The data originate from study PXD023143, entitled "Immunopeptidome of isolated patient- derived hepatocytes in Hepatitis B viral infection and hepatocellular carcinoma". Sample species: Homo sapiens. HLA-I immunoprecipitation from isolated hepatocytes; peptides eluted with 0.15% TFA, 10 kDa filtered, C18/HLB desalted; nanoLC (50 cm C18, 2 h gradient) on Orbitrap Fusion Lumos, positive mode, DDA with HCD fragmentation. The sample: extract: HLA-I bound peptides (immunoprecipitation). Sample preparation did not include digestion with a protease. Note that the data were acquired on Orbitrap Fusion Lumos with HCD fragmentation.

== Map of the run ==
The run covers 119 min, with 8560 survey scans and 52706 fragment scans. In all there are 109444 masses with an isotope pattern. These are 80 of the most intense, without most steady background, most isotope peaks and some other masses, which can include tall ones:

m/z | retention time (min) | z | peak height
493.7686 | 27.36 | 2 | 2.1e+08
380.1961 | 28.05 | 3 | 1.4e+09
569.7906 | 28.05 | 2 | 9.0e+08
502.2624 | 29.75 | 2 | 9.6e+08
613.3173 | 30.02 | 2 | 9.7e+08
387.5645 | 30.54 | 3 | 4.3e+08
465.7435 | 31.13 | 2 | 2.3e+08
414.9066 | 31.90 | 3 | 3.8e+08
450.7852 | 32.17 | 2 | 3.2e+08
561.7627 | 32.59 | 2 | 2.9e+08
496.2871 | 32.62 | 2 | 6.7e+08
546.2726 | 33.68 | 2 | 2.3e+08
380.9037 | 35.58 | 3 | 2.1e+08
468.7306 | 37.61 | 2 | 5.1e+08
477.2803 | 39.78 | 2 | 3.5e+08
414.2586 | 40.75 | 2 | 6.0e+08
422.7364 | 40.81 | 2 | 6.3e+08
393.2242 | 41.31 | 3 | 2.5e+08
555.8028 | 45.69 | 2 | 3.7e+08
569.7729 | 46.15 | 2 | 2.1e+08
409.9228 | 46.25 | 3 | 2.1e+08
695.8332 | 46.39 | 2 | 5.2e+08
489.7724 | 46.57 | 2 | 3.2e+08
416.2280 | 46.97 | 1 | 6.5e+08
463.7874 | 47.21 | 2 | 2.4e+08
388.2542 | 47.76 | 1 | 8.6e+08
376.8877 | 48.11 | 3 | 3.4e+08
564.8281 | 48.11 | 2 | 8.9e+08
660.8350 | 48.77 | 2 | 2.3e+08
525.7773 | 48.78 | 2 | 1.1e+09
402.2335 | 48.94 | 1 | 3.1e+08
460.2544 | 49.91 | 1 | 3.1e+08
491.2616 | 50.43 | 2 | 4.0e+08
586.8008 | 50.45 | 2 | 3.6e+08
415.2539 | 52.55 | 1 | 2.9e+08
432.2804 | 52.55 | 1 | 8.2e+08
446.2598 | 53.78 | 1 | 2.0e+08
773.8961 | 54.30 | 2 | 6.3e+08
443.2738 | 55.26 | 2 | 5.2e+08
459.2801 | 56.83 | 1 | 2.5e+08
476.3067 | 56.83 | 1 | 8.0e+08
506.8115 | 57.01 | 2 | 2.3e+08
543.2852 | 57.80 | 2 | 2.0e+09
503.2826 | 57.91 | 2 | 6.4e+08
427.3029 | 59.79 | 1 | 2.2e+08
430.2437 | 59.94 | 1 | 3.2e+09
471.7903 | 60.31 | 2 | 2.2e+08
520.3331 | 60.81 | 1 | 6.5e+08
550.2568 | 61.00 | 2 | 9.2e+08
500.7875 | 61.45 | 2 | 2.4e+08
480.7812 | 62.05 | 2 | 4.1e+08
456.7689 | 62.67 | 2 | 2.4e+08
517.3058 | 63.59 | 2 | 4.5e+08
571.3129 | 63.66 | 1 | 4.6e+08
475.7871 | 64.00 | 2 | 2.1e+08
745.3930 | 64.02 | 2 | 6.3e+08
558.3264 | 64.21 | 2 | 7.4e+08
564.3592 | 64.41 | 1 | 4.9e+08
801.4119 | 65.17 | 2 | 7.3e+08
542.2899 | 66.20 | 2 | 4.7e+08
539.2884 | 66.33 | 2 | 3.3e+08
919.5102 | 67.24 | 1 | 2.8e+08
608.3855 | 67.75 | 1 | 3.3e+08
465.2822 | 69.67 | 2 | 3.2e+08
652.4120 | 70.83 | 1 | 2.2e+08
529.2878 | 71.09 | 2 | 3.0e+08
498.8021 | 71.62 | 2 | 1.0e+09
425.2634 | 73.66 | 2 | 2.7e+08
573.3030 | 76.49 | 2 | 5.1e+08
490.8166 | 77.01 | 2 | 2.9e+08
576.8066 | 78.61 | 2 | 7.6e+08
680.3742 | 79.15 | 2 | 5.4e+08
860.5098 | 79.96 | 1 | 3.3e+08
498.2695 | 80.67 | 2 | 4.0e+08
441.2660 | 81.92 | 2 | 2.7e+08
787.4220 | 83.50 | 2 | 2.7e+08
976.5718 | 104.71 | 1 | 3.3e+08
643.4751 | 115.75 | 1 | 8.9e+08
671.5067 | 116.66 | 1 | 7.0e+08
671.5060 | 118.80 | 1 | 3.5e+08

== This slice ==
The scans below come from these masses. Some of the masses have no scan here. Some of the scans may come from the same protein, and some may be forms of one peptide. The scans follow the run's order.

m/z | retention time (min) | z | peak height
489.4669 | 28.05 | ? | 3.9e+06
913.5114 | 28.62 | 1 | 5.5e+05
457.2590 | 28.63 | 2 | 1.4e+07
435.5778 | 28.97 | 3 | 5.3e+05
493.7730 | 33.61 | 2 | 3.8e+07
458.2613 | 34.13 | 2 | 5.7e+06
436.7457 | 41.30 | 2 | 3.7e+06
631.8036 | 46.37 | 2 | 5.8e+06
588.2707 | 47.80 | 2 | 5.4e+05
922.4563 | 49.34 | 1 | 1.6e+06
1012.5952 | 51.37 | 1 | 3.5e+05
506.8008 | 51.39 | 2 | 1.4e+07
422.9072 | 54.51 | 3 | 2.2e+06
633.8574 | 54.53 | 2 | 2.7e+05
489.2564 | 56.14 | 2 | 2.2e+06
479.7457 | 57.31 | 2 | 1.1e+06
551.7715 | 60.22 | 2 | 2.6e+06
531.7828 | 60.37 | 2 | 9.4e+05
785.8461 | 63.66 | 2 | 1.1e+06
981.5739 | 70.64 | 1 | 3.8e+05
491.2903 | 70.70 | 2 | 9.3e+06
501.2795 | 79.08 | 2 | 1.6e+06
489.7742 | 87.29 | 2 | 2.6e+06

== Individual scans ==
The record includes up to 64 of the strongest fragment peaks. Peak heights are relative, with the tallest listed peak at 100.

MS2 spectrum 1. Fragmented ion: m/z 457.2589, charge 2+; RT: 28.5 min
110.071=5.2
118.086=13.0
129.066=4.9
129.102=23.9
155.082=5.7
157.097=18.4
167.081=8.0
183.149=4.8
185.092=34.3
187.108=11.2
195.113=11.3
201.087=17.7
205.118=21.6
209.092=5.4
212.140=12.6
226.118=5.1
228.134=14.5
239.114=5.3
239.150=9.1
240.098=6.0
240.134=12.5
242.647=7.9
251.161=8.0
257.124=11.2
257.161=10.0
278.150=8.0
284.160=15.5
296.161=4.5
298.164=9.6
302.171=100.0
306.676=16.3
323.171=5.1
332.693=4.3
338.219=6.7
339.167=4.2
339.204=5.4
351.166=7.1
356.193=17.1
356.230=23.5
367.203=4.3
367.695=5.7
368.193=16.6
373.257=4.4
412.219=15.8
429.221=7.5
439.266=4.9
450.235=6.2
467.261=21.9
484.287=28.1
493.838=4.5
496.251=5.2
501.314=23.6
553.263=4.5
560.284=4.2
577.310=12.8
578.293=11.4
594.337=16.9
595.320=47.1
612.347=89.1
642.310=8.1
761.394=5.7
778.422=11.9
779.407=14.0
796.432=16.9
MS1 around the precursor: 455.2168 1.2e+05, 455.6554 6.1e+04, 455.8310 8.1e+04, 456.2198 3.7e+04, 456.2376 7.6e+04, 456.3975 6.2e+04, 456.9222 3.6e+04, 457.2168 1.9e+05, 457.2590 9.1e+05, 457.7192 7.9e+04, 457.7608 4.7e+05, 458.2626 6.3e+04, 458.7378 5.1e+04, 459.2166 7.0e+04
What it could be:
1. KQVQQPSV - 99%
From: Pre-mRNA-splicing regulator WTAP (WTAP, Q15007)
Fragment assignments: 302.171 -> y3, 612.347 -> b5, 595.320 -> b5-17, 185.092 -> int. PS, 484.287 -> b4, 356.230 -> b3, 467.261 -> b4-17, 205.118 -> y2, 157.097 -> int. PS-28, 356.193 -> int. QVQ, 796.432 -> b7, 594.337 -> b5-18, 306.676 -> b5^2, 412.219 -> y4-18, 284.160 -> y3-18, 228.134 -> int. QV, 779.407 -> b7-17, 118.086 -> y1, 240.134 -> b2-17, 778.422 -> b7-18, 187.108 -> y2-18, 257.124 -> int. QQ, 257.161 -> b2, 298.164 -> b5-17^2, 239.150 -> b2-18, 167.081 -> int. PS-18, 242.647 -> b4^2, 338.219 -> b3-18, 339.204 -> b3-17, 226.118 -> int. QP

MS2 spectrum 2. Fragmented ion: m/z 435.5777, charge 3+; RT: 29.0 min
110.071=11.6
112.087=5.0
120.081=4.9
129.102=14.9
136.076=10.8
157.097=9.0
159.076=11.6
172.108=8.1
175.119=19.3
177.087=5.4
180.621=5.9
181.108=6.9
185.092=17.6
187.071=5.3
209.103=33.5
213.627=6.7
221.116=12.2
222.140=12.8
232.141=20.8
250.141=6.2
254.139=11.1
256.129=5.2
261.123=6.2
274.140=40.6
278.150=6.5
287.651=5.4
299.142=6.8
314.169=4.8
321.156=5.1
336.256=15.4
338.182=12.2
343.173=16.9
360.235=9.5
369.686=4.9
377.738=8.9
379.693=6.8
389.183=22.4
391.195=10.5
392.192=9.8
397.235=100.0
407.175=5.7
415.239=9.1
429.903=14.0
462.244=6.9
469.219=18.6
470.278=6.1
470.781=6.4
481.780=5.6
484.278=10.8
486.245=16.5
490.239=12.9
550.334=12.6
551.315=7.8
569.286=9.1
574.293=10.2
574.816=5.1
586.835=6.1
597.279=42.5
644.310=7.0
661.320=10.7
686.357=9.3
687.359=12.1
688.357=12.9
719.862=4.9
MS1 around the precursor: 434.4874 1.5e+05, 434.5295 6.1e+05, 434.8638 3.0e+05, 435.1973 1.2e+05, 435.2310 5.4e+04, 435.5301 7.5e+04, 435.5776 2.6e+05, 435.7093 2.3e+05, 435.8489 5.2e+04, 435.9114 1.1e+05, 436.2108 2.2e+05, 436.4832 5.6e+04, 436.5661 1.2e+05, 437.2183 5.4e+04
What it could be:
1. DARRQQLVYR - 99%
From: tRNA (guanine-N(7)-)-methyltransferase non-catalytic subunit WDR4 (WDR4, P57081)
Fragment assignments: 397.235 -> y9^3, 175.119 -> y1, 343.173 -> b3, 429.903 -> precursor-17^3, 550.334 -> y4, 338.182 -> y2, 159.076 -> a2, 484.278 -> b8^2, 136.076 -> imm Y, 551.315 -> y8-17^2, 250.141 -> b4^2, 586.835 -> y9-17^2, 481.780 -> y7^2, 187.071 -> b2, 321.156 -> y2-17, 112.087 -> imm R-17, 369.686 -> b6-17^2, 314.169 -> b5^2

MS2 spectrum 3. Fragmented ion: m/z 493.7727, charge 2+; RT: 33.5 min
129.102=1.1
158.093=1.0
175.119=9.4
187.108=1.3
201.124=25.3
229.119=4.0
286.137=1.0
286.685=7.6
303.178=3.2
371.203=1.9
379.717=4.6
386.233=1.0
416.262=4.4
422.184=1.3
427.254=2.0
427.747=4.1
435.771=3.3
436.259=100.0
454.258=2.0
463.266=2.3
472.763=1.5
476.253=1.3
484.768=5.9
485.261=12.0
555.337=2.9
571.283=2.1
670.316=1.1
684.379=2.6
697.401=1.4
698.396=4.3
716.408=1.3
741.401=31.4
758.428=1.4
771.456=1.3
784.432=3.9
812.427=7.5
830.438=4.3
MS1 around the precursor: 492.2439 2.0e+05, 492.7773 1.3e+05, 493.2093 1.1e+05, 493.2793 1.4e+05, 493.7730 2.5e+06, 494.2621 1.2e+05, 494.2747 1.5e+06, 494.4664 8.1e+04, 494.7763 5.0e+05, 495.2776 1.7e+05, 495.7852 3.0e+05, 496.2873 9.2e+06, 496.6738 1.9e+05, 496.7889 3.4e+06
What it could be:
1. DIGERIGAR - 99%
From: Alanine--glyoxylate aminotransferase (AGXT, P21549)
Fragment assignments: 436.259 -> y8^2, 201.124 -> a2, 485.261 -> precursor-17^2, 175.119 -> y1, 286.685 -> y5^2, 812.427 -> b8, 484.768 -> precursor-18^2, 379.717 -> y7^2, 416.262 -> y4, 427.747 -> y8-17^2, 229.119 -> b2, 784.432 -> a8, 303.178 -> y3, 555.337 -> y5-17, 571.283 -> b5, 427.254 -> y8-18^2, 758.428 -> y7, 158.093 -> y1-17, 286.137 -> b3

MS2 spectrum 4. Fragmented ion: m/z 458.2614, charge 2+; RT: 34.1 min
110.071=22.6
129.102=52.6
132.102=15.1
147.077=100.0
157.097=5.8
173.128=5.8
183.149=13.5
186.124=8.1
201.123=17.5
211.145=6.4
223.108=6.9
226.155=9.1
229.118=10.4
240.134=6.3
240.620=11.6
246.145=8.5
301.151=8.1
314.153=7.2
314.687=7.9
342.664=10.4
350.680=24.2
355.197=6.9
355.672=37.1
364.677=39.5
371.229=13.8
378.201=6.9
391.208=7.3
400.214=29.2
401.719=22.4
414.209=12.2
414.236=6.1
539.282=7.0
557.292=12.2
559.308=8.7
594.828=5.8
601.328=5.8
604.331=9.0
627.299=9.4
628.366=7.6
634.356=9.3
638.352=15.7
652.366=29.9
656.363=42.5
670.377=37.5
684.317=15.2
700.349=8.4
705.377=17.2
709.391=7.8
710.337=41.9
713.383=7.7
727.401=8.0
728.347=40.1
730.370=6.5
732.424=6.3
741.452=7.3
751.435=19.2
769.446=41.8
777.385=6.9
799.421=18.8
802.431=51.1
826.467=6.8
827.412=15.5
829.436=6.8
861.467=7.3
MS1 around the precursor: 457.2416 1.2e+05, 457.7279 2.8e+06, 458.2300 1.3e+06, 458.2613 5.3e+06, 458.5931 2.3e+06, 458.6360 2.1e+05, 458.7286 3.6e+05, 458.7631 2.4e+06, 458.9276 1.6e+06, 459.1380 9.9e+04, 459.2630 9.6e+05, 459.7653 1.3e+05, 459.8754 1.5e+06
What it could be:
1. LPKETTVGA - 98%
From: Transportin-3 (TNPO3, Q9Y5L0)
Fragment assignments: 147.077 -> y2, 802.431 -> y8, 656.363 -> int. PKETTV, 769.446 -> b7, 670.377 -> b6, 652.366 -> b6-18, 401.719 -> y8^2, 751.435 -> b7-18, 705.377 -> y7, 183.149 -> a2, 557.292 -> int. PKETT, 246.145 -> y3, 741.452 -> a7, 355.197 -> int. PKE, 826.467 -> b8, 211.145 -> b2

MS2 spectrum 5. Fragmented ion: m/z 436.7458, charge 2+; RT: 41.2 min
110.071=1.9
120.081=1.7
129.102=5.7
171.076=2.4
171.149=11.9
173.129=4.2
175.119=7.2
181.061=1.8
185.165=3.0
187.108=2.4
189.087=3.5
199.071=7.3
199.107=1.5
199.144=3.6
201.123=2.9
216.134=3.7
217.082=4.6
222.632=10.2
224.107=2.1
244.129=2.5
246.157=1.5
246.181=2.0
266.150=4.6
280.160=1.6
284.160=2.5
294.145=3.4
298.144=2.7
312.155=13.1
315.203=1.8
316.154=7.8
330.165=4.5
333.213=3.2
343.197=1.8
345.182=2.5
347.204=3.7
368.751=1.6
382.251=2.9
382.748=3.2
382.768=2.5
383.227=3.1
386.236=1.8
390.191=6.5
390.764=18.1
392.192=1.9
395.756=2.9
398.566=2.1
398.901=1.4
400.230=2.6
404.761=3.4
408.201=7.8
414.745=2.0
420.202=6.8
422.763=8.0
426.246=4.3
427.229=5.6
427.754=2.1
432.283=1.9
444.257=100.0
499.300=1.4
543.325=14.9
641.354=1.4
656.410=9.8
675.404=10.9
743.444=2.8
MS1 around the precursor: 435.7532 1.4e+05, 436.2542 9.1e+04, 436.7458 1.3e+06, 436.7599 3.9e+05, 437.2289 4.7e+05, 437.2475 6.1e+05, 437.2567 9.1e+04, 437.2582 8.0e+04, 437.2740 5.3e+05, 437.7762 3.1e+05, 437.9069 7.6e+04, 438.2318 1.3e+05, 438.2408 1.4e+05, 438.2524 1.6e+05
What it could be:
1. ESLVPTAR - 99%
From: Stalled ribosome sensor GCN1 (GCN1, Q92616)
Fragment assignments: 444.257 -> y4, 543.325 -> y5, 312.155 -> b3-18, 222.632 -> y4^2, 656.410 -> y6, 199.071 -> b2-18, 175.119 -> y1, 427.229 -> y4-17, 217.082 -> b2, 330.165 -> b3, 426.246 -> y4-18, 173.129 -> int. SL-28, 347.204 -> y3, 189.087 -> a2, 201.123 -> int. SL, 743.444 -> y7, 246.157 -> y2, 199.107 -> int. PT
Another precursor seems to contribute: VVSGVVSKV (2+), giving 199.144 -> b2, 246.181 -> y2, 333.213 -> y3, 343.197 -> b4, 432.283 -> y4, 675.404 -> y7

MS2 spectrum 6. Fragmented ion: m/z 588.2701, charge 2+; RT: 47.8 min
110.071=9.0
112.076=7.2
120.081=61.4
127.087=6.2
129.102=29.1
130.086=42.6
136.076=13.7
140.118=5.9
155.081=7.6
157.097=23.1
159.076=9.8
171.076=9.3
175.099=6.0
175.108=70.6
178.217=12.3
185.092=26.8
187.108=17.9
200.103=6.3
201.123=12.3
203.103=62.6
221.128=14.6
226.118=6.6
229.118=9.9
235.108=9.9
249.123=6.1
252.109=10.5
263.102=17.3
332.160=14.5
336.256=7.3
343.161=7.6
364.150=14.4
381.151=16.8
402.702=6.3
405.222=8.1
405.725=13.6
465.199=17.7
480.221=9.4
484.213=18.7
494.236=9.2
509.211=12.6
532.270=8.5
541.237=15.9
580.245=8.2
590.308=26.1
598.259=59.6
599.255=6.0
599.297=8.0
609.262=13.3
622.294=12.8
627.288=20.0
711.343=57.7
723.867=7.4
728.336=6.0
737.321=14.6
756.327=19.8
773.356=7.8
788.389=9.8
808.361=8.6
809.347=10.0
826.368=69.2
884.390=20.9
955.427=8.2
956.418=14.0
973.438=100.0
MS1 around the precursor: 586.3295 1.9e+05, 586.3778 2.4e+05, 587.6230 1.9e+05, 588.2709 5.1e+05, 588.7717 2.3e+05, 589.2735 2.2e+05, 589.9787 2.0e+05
What it could be:
1. TTFDLGGHEQA - 99%
From: Small COPII coat GTPase SAR1A (SAR1A, Q9NR31)
Fragment assignments: 973.438 -> y9, 175.108 -> a2, 826.368 -> y8, 203.103 -> b2, 120.081 -> imm F, 598.259 -> y6, 711.343 -> y7, 185.092 -> b2-18, 484.213 -> y4, 465.199 -> b4, 263.102 -> int. FD, 381.151 -> int. GGHE, 541.237 -> y5, 221.128 -> int. TF-28, 332.160 -> b3-18, 364.150 -> int. TFD, 956.418 -> y9-17, 201.123 -> int. DL-28, 252.109 -> int. GGH, 809.347 -> y8-17, 229.118 -> int. DL, 235.108 -> int. FD-28, 110.071 -> imm H, 808.361 -> y8-18, 580.245 -> y6-18, 955.427 -> y9-18, 343.161 -> int. DLGG, 200.103 -> y2-18, 249.123 -> int. TF

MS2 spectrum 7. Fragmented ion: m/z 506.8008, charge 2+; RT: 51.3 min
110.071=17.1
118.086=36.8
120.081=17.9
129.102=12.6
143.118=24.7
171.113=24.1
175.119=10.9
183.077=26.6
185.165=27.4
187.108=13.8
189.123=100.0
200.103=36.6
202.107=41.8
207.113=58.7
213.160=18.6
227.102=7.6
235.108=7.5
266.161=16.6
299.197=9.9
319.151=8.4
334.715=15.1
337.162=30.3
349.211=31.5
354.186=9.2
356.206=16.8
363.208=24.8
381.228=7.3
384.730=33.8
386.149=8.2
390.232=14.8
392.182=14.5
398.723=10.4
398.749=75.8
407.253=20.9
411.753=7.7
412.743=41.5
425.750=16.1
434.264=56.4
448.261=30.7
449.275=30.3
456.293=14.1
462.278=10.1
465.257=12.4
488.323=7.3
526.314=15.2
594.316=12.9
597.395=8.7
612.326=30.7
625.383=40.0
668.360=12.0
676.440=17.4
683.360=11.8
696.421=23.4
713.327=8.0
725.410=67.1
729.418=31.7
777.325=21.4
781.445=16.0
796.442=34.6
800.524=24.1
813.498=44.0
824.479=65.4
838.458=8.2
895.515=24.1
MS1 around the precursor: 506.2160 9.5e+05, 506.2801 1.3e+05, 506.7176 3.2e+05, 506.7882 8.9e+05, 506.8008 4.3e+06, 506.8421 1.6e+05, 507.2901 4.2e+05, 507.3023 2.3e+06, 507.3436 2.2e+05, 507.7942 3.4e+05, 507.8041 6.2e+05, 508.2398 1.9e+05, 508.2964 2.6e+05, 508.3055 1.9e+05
What it could be:
1. AQHKFLVAV - 99%
From: Ribosome quality control complex subunit TCF25 (TCF25, Q9BQ70)
Fragment assignments: 189.123 -> y2, 725.410 -> b6, 824.479 -> b7, 813.498 -> y7, 412.743 -> b7^2, 118.086 -> y1, 200.103 -> b2, 448.261 -> b8^2, 612.326 -> b5, 337.162 -> b3, 185.165 -> int. LV-28, 183.077 -> b2-17, 363.208 -> b6^2, 895.515 -> b8, 171.113 -> y2-18, 407.253 -> y7^2, 213.160 -> int. LV, 120.081 -> imm F, 676.440 -> y6, 110.071 -> imm H, 266.161 -> int. HK, 526.314 -> int. HKFL, 594.316 -> b5-18, 465.257 -> b4, 319.151 -> b3-18, 488.323 -> int. KFLV

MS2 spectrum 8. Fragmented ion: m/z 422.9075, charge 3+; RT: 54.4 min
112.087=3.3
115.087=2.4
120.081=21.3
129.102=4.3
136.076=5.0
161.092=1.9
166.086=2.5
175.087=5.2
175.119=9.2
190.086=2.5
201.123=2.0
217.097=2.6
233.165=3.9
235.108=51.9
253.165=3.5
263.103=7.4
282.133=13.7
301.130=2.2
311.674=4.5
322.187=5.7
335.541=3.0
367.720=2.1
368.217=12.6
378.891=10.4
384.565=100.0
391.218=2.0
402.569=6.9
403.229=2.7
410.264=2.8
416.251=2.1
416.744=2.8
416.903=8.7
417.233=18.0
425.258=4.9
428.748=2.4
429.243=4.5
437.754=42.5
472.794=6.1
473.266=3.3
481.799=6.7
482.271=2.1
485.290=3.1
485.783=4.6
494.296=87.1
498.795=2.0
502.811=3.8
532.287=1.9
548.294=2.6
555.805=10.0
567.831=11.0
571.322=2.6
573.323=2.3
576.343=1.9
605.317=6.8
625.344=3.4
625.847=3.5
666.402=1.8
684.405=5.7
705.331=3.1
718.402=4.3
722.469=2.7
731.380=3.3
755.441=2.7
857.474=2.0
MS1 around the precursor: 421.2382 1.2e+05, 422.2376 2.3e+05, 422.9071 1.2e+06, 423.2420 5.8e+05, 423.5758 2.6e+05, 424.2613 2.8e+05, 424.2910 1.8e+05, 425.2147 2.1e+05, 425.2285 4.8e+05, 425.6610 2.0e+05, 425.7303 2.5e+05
What it could be:
1. DFIRLGSRFR - 99%
From: Band 4.1-like protein 4B (EPB41L4B, Q9H329)
Fragment assignments: 384.565 -> y9^3, 494.296 -> y8-17^2, 235.108 -> a2, 437.754 -> y7-17^2, 120.081 -> imm F, 417.233 -> precursor-17^3, 368.217 -> y6^2, 567.831 -> y9-17^2, 175.119 -> y1, 416.903 -> precursor-18^3, 263.103 -> b2, 605.317 -> y5-17, 322.187 -> y2, 311.674 -> y5^2, 718.402 -> y6-17, 502.811 -> y8^2, 473.266 -> b8^2, 112.087 -> imm R-17, 335.541 -> y8^3, 548.294 -> y4-17, 532.287 -> b4, 576.343 -> y9^2

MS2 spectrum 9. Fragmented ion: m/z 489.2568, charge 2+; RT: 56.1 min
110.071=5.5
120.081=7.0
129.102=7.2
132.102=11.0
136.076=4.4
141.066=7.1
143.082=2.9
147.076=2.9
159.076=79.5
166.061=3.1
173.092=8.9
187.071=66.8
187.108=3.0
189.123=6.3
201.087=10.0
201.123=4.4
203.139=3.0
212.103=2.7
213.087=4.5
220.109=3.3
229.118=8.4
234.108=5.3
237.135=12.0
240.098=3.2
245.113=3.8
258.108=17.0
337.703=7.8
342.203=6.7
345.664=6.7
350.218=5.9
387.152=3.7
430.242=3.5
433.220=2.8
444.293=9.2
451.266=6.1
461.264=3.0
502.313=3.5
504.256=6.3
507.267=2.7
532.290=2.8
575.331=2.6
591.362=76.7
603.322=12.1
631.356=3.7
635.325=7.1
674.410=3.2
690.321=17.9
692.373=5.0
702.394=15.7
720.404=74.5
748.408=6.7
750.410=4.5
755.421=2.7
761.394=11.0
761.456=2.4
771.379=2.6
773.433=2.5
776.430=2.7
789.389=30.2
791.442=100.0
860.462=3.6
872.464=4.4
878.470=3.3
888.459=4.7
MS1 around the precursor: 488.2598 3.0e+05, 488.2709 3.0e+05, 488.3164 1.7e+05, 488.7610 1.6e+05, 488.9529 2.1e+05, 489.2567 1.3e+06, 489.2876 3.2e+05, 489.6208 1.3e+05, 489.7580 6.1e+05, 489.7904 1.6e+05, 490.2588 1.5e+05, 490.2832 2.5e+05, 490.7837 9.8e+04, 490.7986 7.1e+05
What it could be:
1. DAAEFRVVA - 99%
From: Unconventional myosin-Id (MYO1D, O94832)
Fragment assignments: 791.442 -> y7, 159.076 -> a2, 591.362 -> y5, 720.404 -> y6, 187.071 -> b2, 789.389 -> b7, 690.321 -> b6, 258.108 -> b3, 702.394 -> y6-18, 761.394 -> a7, 201.087 -> int. AE, 444.293 -> y4, 173.092 -> int. AE-28, 120.081 -> imm F, 345.664 -> b6^2, 189.123 -> y2, 504.256 -> int. AEFR, 888.459 -> b8, 387.152 -> b4, 860.462 -> a8, 502.313 -> int. FRVV, 240.098 -> b3-18, 143.082 -> int. AA, 532.290 -> int. EFRV, 433.220 -> int. EFR, 771.379 -> b7-18, 773.433 -> y7-18

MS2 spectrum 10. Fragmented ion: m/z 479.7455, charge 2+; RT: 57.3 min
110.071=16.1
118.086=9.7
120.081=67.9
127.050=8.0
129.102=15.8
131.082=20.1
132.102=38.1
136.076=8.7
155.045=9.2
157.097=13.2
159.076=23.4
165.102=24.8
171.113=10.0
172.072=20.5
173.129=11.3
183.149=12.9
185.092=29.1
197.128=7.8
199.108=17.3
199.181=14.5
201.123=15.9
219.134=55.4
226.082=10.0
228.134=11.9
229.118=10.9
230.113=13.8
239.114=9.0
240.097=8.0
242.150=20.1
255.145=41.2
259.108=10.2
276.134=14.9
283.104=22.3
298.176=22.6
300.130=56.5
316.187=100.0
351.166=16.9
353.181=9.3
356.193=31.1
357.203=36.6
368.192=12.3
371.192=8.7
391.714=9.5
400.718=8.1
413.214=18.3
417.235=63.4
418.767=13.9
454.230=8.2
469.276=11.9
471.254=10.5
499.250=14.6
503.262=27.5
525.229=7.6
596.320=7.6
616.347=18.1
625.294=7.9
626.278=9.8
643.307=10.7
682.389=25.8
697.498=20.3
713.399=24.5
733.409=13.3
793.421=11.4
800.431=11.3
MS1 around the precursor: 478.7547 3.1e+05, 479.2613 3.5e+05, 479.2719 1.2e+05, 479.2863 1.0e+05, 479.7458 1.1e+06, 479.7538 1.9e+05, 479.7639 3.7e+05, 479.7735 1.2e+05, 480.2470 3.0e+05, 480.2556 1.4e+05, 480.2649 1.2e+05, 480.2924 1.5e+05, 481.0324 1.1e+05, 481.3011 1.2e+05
What it could be:
1. GNQIETPSI - 99%
From: Calmodulin-regulated spectrin-associated protein 2 (CAMSAP2, Q08AD1)
Fragment assignments: 316.187 -> y3, 417.235 -> y4, 300.130 -> b3, 219.134 -> y2, 132.102 -> y1, 356.193 -> int. NQI, 298.176 -> y3-18, 283.104 -> b3-17, 172.072 -> b2, 413.214 -> b4, 201.123 -> y2-18, 643.307 -> b6, 626.278 -> b6-17, 353.181 -> int. QIE-18, 155.045 -> b2-17, 371.192 -> int. QIE, 625.294 -> b6-18, 525.229 -> b5-17

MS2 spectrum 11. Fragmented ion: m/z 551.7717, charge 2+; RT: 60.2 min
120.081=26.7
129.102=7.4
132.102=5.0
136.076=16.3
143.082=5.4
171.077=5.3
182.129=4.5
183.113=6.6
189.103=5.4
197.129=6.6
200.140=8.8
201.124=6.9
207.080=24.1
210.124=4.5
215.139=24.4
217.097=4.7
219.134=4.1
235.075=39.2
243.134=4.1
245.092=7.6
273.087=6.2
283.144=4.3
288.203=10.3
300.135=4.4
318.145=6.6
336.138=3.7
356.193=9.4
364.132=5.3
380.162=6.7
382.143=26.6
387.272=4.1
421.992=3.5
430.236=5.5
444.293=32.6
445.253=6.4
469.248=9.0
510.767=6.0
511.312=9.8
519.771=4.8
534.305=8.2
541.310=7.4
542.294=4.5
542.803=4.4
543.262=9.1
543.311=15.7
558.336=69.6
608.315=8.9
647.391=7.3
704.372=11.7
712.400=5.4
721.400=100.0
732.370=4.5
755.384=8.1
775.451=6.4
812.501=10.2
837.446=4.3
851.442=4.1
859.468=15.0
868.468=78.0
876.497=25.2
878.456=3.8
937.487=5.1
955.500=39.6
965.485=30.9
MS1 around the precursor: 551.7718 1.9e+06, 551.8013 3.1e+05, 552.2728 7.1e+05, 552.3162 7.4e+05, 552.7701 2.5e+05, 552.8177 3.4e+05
What it could be:
1. M(ox)SFYNGVRI - 99%
From: Histone-lysine N-methyltransferase SETD7 (SETD7, Q8WTS6)
Fragment assignments: 721.400 -> y6, 868.468 -> y7, 558.336 -> y5, 955.500 -> y8, 235.075 -> b2, 444.293 -> y4, 120.081 -> imm F, 382.143 -> b3, 207.080 -> a2, 136.076 -> imm Y, 704.372 -> y6-17, 288.203 -> y2, 543.262 -> precursor-17^2, 469.248 -> y8-18^2, 541.310 -> y5-17, 318.145 -> b3-64, 364.132 -> b3-18, 171.077 -> b2-64, 937.487 -> y8-18, 132.102 -> y1, 519.771 -> precursor-64^2, 387.272 -> y3, 851.442 -> y7-17

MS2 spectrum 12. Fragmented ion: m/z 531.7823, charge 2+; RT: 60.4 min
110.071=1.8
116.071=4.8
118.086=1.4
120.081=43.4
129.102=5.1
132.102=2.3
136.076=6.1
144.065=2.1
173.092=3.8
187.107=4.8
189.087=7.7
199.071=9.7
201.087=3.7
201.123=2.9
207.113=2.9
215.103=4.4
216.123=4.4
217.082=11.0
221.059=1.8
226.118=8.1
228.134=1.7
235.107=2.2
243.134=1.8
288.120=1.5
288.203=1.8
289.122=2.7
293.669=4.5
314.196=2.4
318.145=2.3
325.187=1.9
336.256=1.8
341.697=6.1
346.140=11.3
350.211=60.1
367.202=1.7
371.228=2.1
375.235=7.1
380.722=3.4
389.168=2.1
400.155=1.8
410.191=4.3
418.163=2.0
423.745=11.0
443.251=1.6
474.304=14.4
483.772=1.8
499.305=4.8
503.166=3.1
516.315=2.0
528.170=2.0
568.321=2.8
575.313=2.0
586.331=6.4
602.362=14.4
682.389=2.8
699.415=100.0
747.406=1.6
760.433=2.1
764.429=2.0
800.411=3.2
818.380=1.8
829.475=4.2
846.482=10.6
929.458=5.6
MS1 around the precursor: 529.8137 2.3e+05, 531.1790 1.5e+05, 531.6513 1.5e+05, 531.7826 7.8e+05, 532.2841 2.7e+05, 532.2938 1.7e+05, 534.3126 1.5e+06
What it could be:
1. DTFPQVSRI - 99%
From: Coiled-coil domain-containing protein 125 (CCDC125, Q86Z20)
Fragment assignments: 699.415 -> y6, 350.211 -> y6^2, 120.081 -> imm F, 602.362 -> y5, 474.304 -> y4, 346.140 -> b3-18, 217.082 -> b2, 423.745 -> y7^2, 846.482 -> y7, 199.071 -> b2-18, 226.118 -> int. PQ, 189.087 -> a2, 375.235 -> y3, 341.697 -> y6-17^2, 187.107 -> int. VS, 568.321 -> int. PQVSR, 682.389 -> y6-17, 132.102 -> y1, 325.187 -> int. PQV, 288.203 -> y2, 228.134 -> int. QV

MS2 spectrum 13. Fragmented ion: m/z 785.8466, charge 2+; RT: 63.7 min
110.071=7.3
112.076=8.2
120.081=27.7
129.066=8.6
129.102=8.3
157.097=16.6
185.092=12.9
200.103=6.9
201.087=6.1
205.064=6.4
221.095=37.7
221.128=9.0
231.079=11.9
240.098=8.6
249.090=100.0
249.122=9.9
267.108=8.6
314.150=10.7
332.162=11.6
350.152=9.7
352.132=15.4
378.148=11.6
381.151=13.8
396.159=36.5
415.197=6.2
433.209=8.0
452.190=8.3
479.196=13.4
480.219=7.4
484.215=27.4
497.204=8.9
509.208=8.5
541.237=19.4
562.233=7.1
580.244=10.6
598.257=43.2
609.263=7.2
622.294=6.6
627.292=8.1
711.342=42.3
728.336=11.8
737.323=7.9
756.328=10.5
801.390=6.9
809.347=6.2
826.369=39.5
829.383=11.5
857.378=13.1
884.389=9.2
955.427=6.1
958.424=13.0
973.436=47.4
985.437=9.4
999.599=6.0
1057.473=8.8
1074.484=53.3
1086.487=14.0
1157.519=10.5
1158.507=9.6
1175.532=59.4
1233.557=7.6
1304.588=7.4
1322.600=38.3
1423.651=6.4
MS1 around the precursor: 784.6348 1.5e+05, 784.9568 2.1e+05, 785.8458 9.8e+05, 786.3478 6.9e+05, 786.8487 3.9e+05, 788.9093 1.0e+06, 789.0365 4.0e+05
Against scan 6, this peptide measures about 395.15 Da heavier. Recurring here: that scan's y4, y5, y7 and y8. Moved by the same mass: that scan's b2 to 598.257 (b5 here).
What it could be:
1. M(ox)TFTTFDLGGHEQA - 99%
From: Small COPII coat GTPase SAR1A (SAR1A, Q9NR31)
Fragment assignments: 249.090 -> b2, 1175.532 -> y11, 1074.484 -> y10, 973.436 -> b8, 598.257 -> b5, 711.342 -> y7, 826.369 -> y8, 1322.600 -> y12, 221.095 -> a2, 396.159 -> b3, 120.081 -> imm F, 484.215 -> y4, 541.237 -> y5, 381.151 -> int. GGHE, 479.196 -> b4-18, 185.092 -> b2-64, 231.079 -> b2-18, 378.148 -> b3-18, 332.162 -> b3-64, 580.244 -> b5-18, 1157.519 -> y11-18, 249.122 -> int. TF, 1158.507 -> y11-17, 221.128 -> int. TF-28, 497.204 -> b4, 267.108 -> int. HE, 452.190 -> int. GHEQ, 433.209 -> b4-64, 1304.588 -> y12-18, 110.071 -> imm H, 200.103 -> y2-18, 1423.651 -> y13, 809.347 -> y8-17, 201.087 -> y2-17, 955.427 -> b8-18

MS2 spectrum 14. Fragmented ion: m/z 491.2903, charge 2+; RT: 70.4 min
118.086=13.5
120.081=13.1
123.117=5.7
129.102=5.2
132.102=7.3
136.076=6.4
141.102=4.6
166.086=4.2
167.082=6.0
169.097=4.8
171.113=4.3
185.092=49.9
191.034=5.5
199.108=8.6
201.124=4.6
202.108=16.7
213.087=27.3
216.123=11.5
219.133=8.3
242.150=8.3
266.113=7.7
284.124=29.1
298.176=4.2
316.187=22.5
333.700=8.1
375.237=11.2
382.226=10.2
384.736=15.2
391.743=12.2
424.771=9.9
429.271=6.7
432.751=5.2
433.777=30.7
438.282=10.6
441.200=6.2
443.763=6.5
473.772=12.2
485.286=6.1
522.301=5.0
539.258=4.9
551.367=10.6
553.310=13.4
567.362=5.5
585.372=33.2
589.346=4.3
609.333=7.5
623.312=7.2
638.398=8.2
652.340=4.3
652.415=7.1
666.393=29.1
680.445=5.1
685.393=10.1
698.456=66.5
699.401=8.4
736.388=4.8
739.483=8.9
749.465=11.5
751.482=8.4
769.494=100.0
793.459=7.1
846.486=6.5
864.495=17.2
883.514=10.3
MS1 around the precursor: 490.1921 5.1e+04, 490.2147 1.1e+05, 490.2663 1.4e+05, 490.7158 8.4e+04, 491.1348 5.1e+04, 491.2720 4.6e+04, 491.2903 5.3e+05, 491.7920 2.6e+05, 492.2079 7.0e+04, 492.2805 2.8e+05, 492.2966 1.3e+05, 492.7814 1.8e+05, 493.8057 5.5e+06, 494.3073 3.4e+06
What it could be:
1. DPALRLPTV - 99%
From: Alanine--glyoxylate aminotransferase (AGXT, P21549)
Fragment assignments: 769.494 -> y7, 698.456 -> y6, 185.092 -> a2, 585.372 -> y5, 433.777 -> y8^2, 284.124 -> b3, 666.393 -> b6, 213.087 -> b2, 316.187 -> y3, 864.495 -> b8, 118.086 -> y1, 553.310 -> b5, 438.282 -> int. PALR, 551.367 -> int. PALRL, 382.226 -> b7^2, 424.771 -> y8-18^2, 199.108 -> int. PT, 751.482 -> y7-18, 219.133 -> y2, 638.398 -> a6, 333.700 -> b6^2, 266.113 -> b3-18, 429.271 -> y4, 846.486 -> b8-18, 567.362 -> y5-18, 432.751 -> b8^2, 680.445 -> y6-18, 169.097 -> int. PA, 201.124 -> y2-18, 141.102 -> int. PA-28, 171.113 -> int. PT-28, 298.176 -> y3-18

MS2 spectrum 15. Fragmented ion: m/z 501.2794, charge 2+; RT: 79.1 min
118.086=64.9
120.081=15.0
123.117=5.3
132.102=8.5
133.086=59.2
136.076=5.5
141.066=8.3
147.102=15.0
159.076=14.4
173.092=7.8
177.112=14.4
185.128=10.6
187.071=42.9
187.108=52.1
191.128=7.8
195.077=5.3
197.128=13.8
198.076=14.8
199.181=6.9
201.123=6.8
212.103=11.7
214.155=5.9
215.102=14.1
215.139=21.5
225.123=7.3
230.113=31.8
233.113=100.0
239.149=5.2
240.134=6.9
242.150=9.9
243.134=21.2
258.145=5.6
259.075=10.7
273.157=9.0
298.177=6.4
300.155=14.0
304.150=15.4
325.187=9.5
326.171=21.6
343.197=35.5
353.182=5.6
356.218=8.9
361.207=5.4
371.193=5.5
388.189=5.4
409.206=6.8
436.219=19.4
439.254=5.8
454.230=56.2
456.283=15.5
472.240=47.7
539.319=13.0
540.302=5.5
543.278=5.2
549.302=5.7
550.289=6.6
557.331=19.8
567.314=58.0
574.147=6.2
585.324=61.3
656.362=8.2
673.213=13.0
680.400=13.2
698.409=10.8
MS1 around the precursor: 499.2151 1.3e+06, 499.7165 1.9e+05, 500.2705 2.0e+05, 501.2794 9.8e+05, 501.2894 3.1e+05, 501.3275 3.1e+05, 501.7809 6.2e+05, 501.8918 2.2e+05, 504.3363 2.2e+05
What it could be:
1. ELTQIIADV - 98%
From: DNA-directed RNA polymerase II subunit RPB9 (POLR2I, P36954)
Fragment assignments: 233.113 -> y2, 118.086 -> y1, 585.324 -> b5, 567.314 -> b5-18, 454.230 -> b4-18, 472.240 -> b4, 187.071 -> int. AD, 343.197 -> int. LTQ, 230.113 -> int. TQ, 326.171 -> b3-18, 215.139 -> a2, 243.134 -> b2, 557.331 -> a5, 456.283 -> int. LTQI, 304.150 -> y3, 159.076 -> int. AD-28, 215.102 -> y2-18, 300.155 -> int. IAD, 680.400 -> b6-18, 212.103 -> int. TQ-18, 698.409 -> b6, 185.128 -> int. IA, 242.150 -> int. QI, 325.187 -> int. LTQ-18, 225.123 -> b2-18, 214.155 -> int. QI-28

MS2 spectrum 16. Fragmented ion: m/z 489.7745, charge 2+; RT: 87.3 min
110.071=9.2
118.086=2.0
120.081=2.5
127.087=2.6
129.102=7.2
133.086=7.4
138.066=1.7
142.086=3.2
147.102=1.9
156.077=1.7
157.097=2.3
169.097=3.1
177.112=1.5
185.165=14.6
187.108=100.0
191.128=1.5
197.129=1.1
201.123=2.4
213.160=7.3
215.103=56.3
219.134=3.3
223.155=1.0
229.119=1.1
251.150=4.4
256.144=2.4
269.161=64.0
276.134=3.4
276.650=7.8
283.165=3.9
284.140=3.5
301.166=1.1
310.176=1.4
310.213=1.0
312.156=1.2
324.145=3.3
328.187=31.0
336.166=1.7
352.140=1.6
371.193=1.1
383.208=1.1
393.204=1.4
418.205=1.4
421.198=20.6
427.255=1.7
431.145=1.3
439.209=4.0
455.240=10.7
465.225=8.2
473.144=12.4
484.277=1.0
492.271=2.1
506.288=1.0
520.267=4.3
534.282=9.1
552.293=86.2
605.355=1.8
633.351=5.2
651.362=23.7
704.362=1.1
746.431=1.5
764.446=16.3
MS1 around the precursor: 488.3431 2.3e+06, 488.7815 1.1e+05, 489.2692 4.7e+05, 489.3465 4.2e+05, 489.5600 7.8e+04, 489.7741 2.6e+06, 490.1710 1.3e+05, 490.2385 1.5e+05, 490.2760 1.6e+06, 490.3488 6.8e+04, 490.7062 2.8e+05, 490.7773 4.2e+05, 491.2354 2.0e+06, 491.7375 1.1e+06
What it could be:
1. DVLVPWHL - 99%
From: tRNA (carboxymethyluridine(34)-5-O)-methyltransferase ALKBH8 (ALKBH8, Q96BT7)
Fragment assignments: 187.108 -> a2, 552.293 -> y4, 269.161 -> y2, 215.103 -> b2, 328.187 -> b3, 651.362 -> y5, 421.198 -> int. PWH, 764.446 -> y6, 185.165 -> int. VL-28, 455.240 -> y3, 110.071 -> imm H, 534.282 -> y4-18, 276.650 -> y4^2, 213.160 -> int. VL, 251.150 -> y2-18, 520.267 -> int. VPWH, 284.140 -> int. PW, 324.145 -> int. WH, 256.144 -> int. PW-28, 427.255 -> b4, 310.176 -> b3-18, 383.208 -> int. VPW, 197.129 -> int. VP, 310.213 -> int. LVP

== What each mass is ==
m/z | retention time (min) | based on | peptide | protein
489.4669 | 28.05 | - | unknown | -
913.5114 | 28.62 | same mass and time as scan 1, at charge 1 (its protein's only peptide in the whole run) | KQVQQPSV | WTAP (rests on one peptide)
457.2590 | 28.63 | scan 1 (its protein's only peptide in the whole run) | KQVQQPSV | WTAP (rests on one peptide)
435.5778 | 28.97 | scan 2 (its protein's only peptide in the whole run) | DARRQQLVYR | WDR4 (rests on one peptide)
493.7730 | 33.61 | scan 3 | DIGERIGAR | AGXT
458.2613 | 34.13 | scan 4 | LPKETTVGA | TNPO3
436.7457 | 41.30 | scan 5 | ESLVPTAR | GCN1
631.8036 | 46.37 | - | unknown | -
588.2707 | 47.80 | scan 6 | TTFDLGGHEQA | SAR1A
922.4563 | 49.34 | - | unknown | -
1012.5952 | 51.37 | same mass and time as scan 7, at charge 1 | AQHKFLVAV | TCF25
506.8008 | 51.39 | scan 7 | AQHKFLVAV | TCF25
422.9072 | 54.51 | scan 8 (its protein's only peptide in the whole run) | DFIRLGSRFR | EPB41L4B (rests on one peptide)
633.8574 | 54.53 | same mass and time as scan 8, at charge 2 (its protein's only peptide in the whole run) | DFIRLGSRFR | EPB41L4B (rests on one peptide)
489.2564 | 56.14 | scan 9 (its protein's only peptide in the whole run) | DAAEFRVVA | MYO1D (rests on one peptide)
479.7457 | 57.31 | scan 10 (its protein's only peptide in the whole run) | GNQIETPSI | CAMSAP2 (rests on one peptide)
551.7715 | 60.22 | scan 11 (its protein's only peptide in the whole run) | M(ox)SFYNGVRI | SETD7 (rests on one peptide)
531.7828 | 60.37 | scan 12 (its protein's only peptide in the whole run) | DTFPQVSRI | CCDC125 (rests on one peptide)
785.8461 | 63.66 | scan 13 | M(ox)TFTTFDLGGHEQA | SAR1A
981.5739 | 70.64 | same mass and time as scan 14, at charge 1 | DPALRLPTV | AGXT
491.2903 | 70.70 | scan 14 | DPALRLPTV | AGXT
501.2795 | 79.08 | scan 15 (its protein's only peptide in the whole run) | ELTQIIADV | POLR2I (rests on one peptide)
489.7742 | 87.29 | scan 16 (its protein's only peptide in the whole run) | DVLVPWHL | ALKBH8 (rests on one peptide)

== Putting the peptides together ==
- Scans 3 and 14: 2 peptides of Alanine--glyoxylate aminotransferase (AGXT, P21549). These scans cover residues 114-122 and 313-321 of its 392 residues.
- Scans 6 and 13: 2 peptides of Small COPII coat GTPase SAR1A (SAR1A, Q9NR31). These scans cover residues 69-82 of its 198 residues.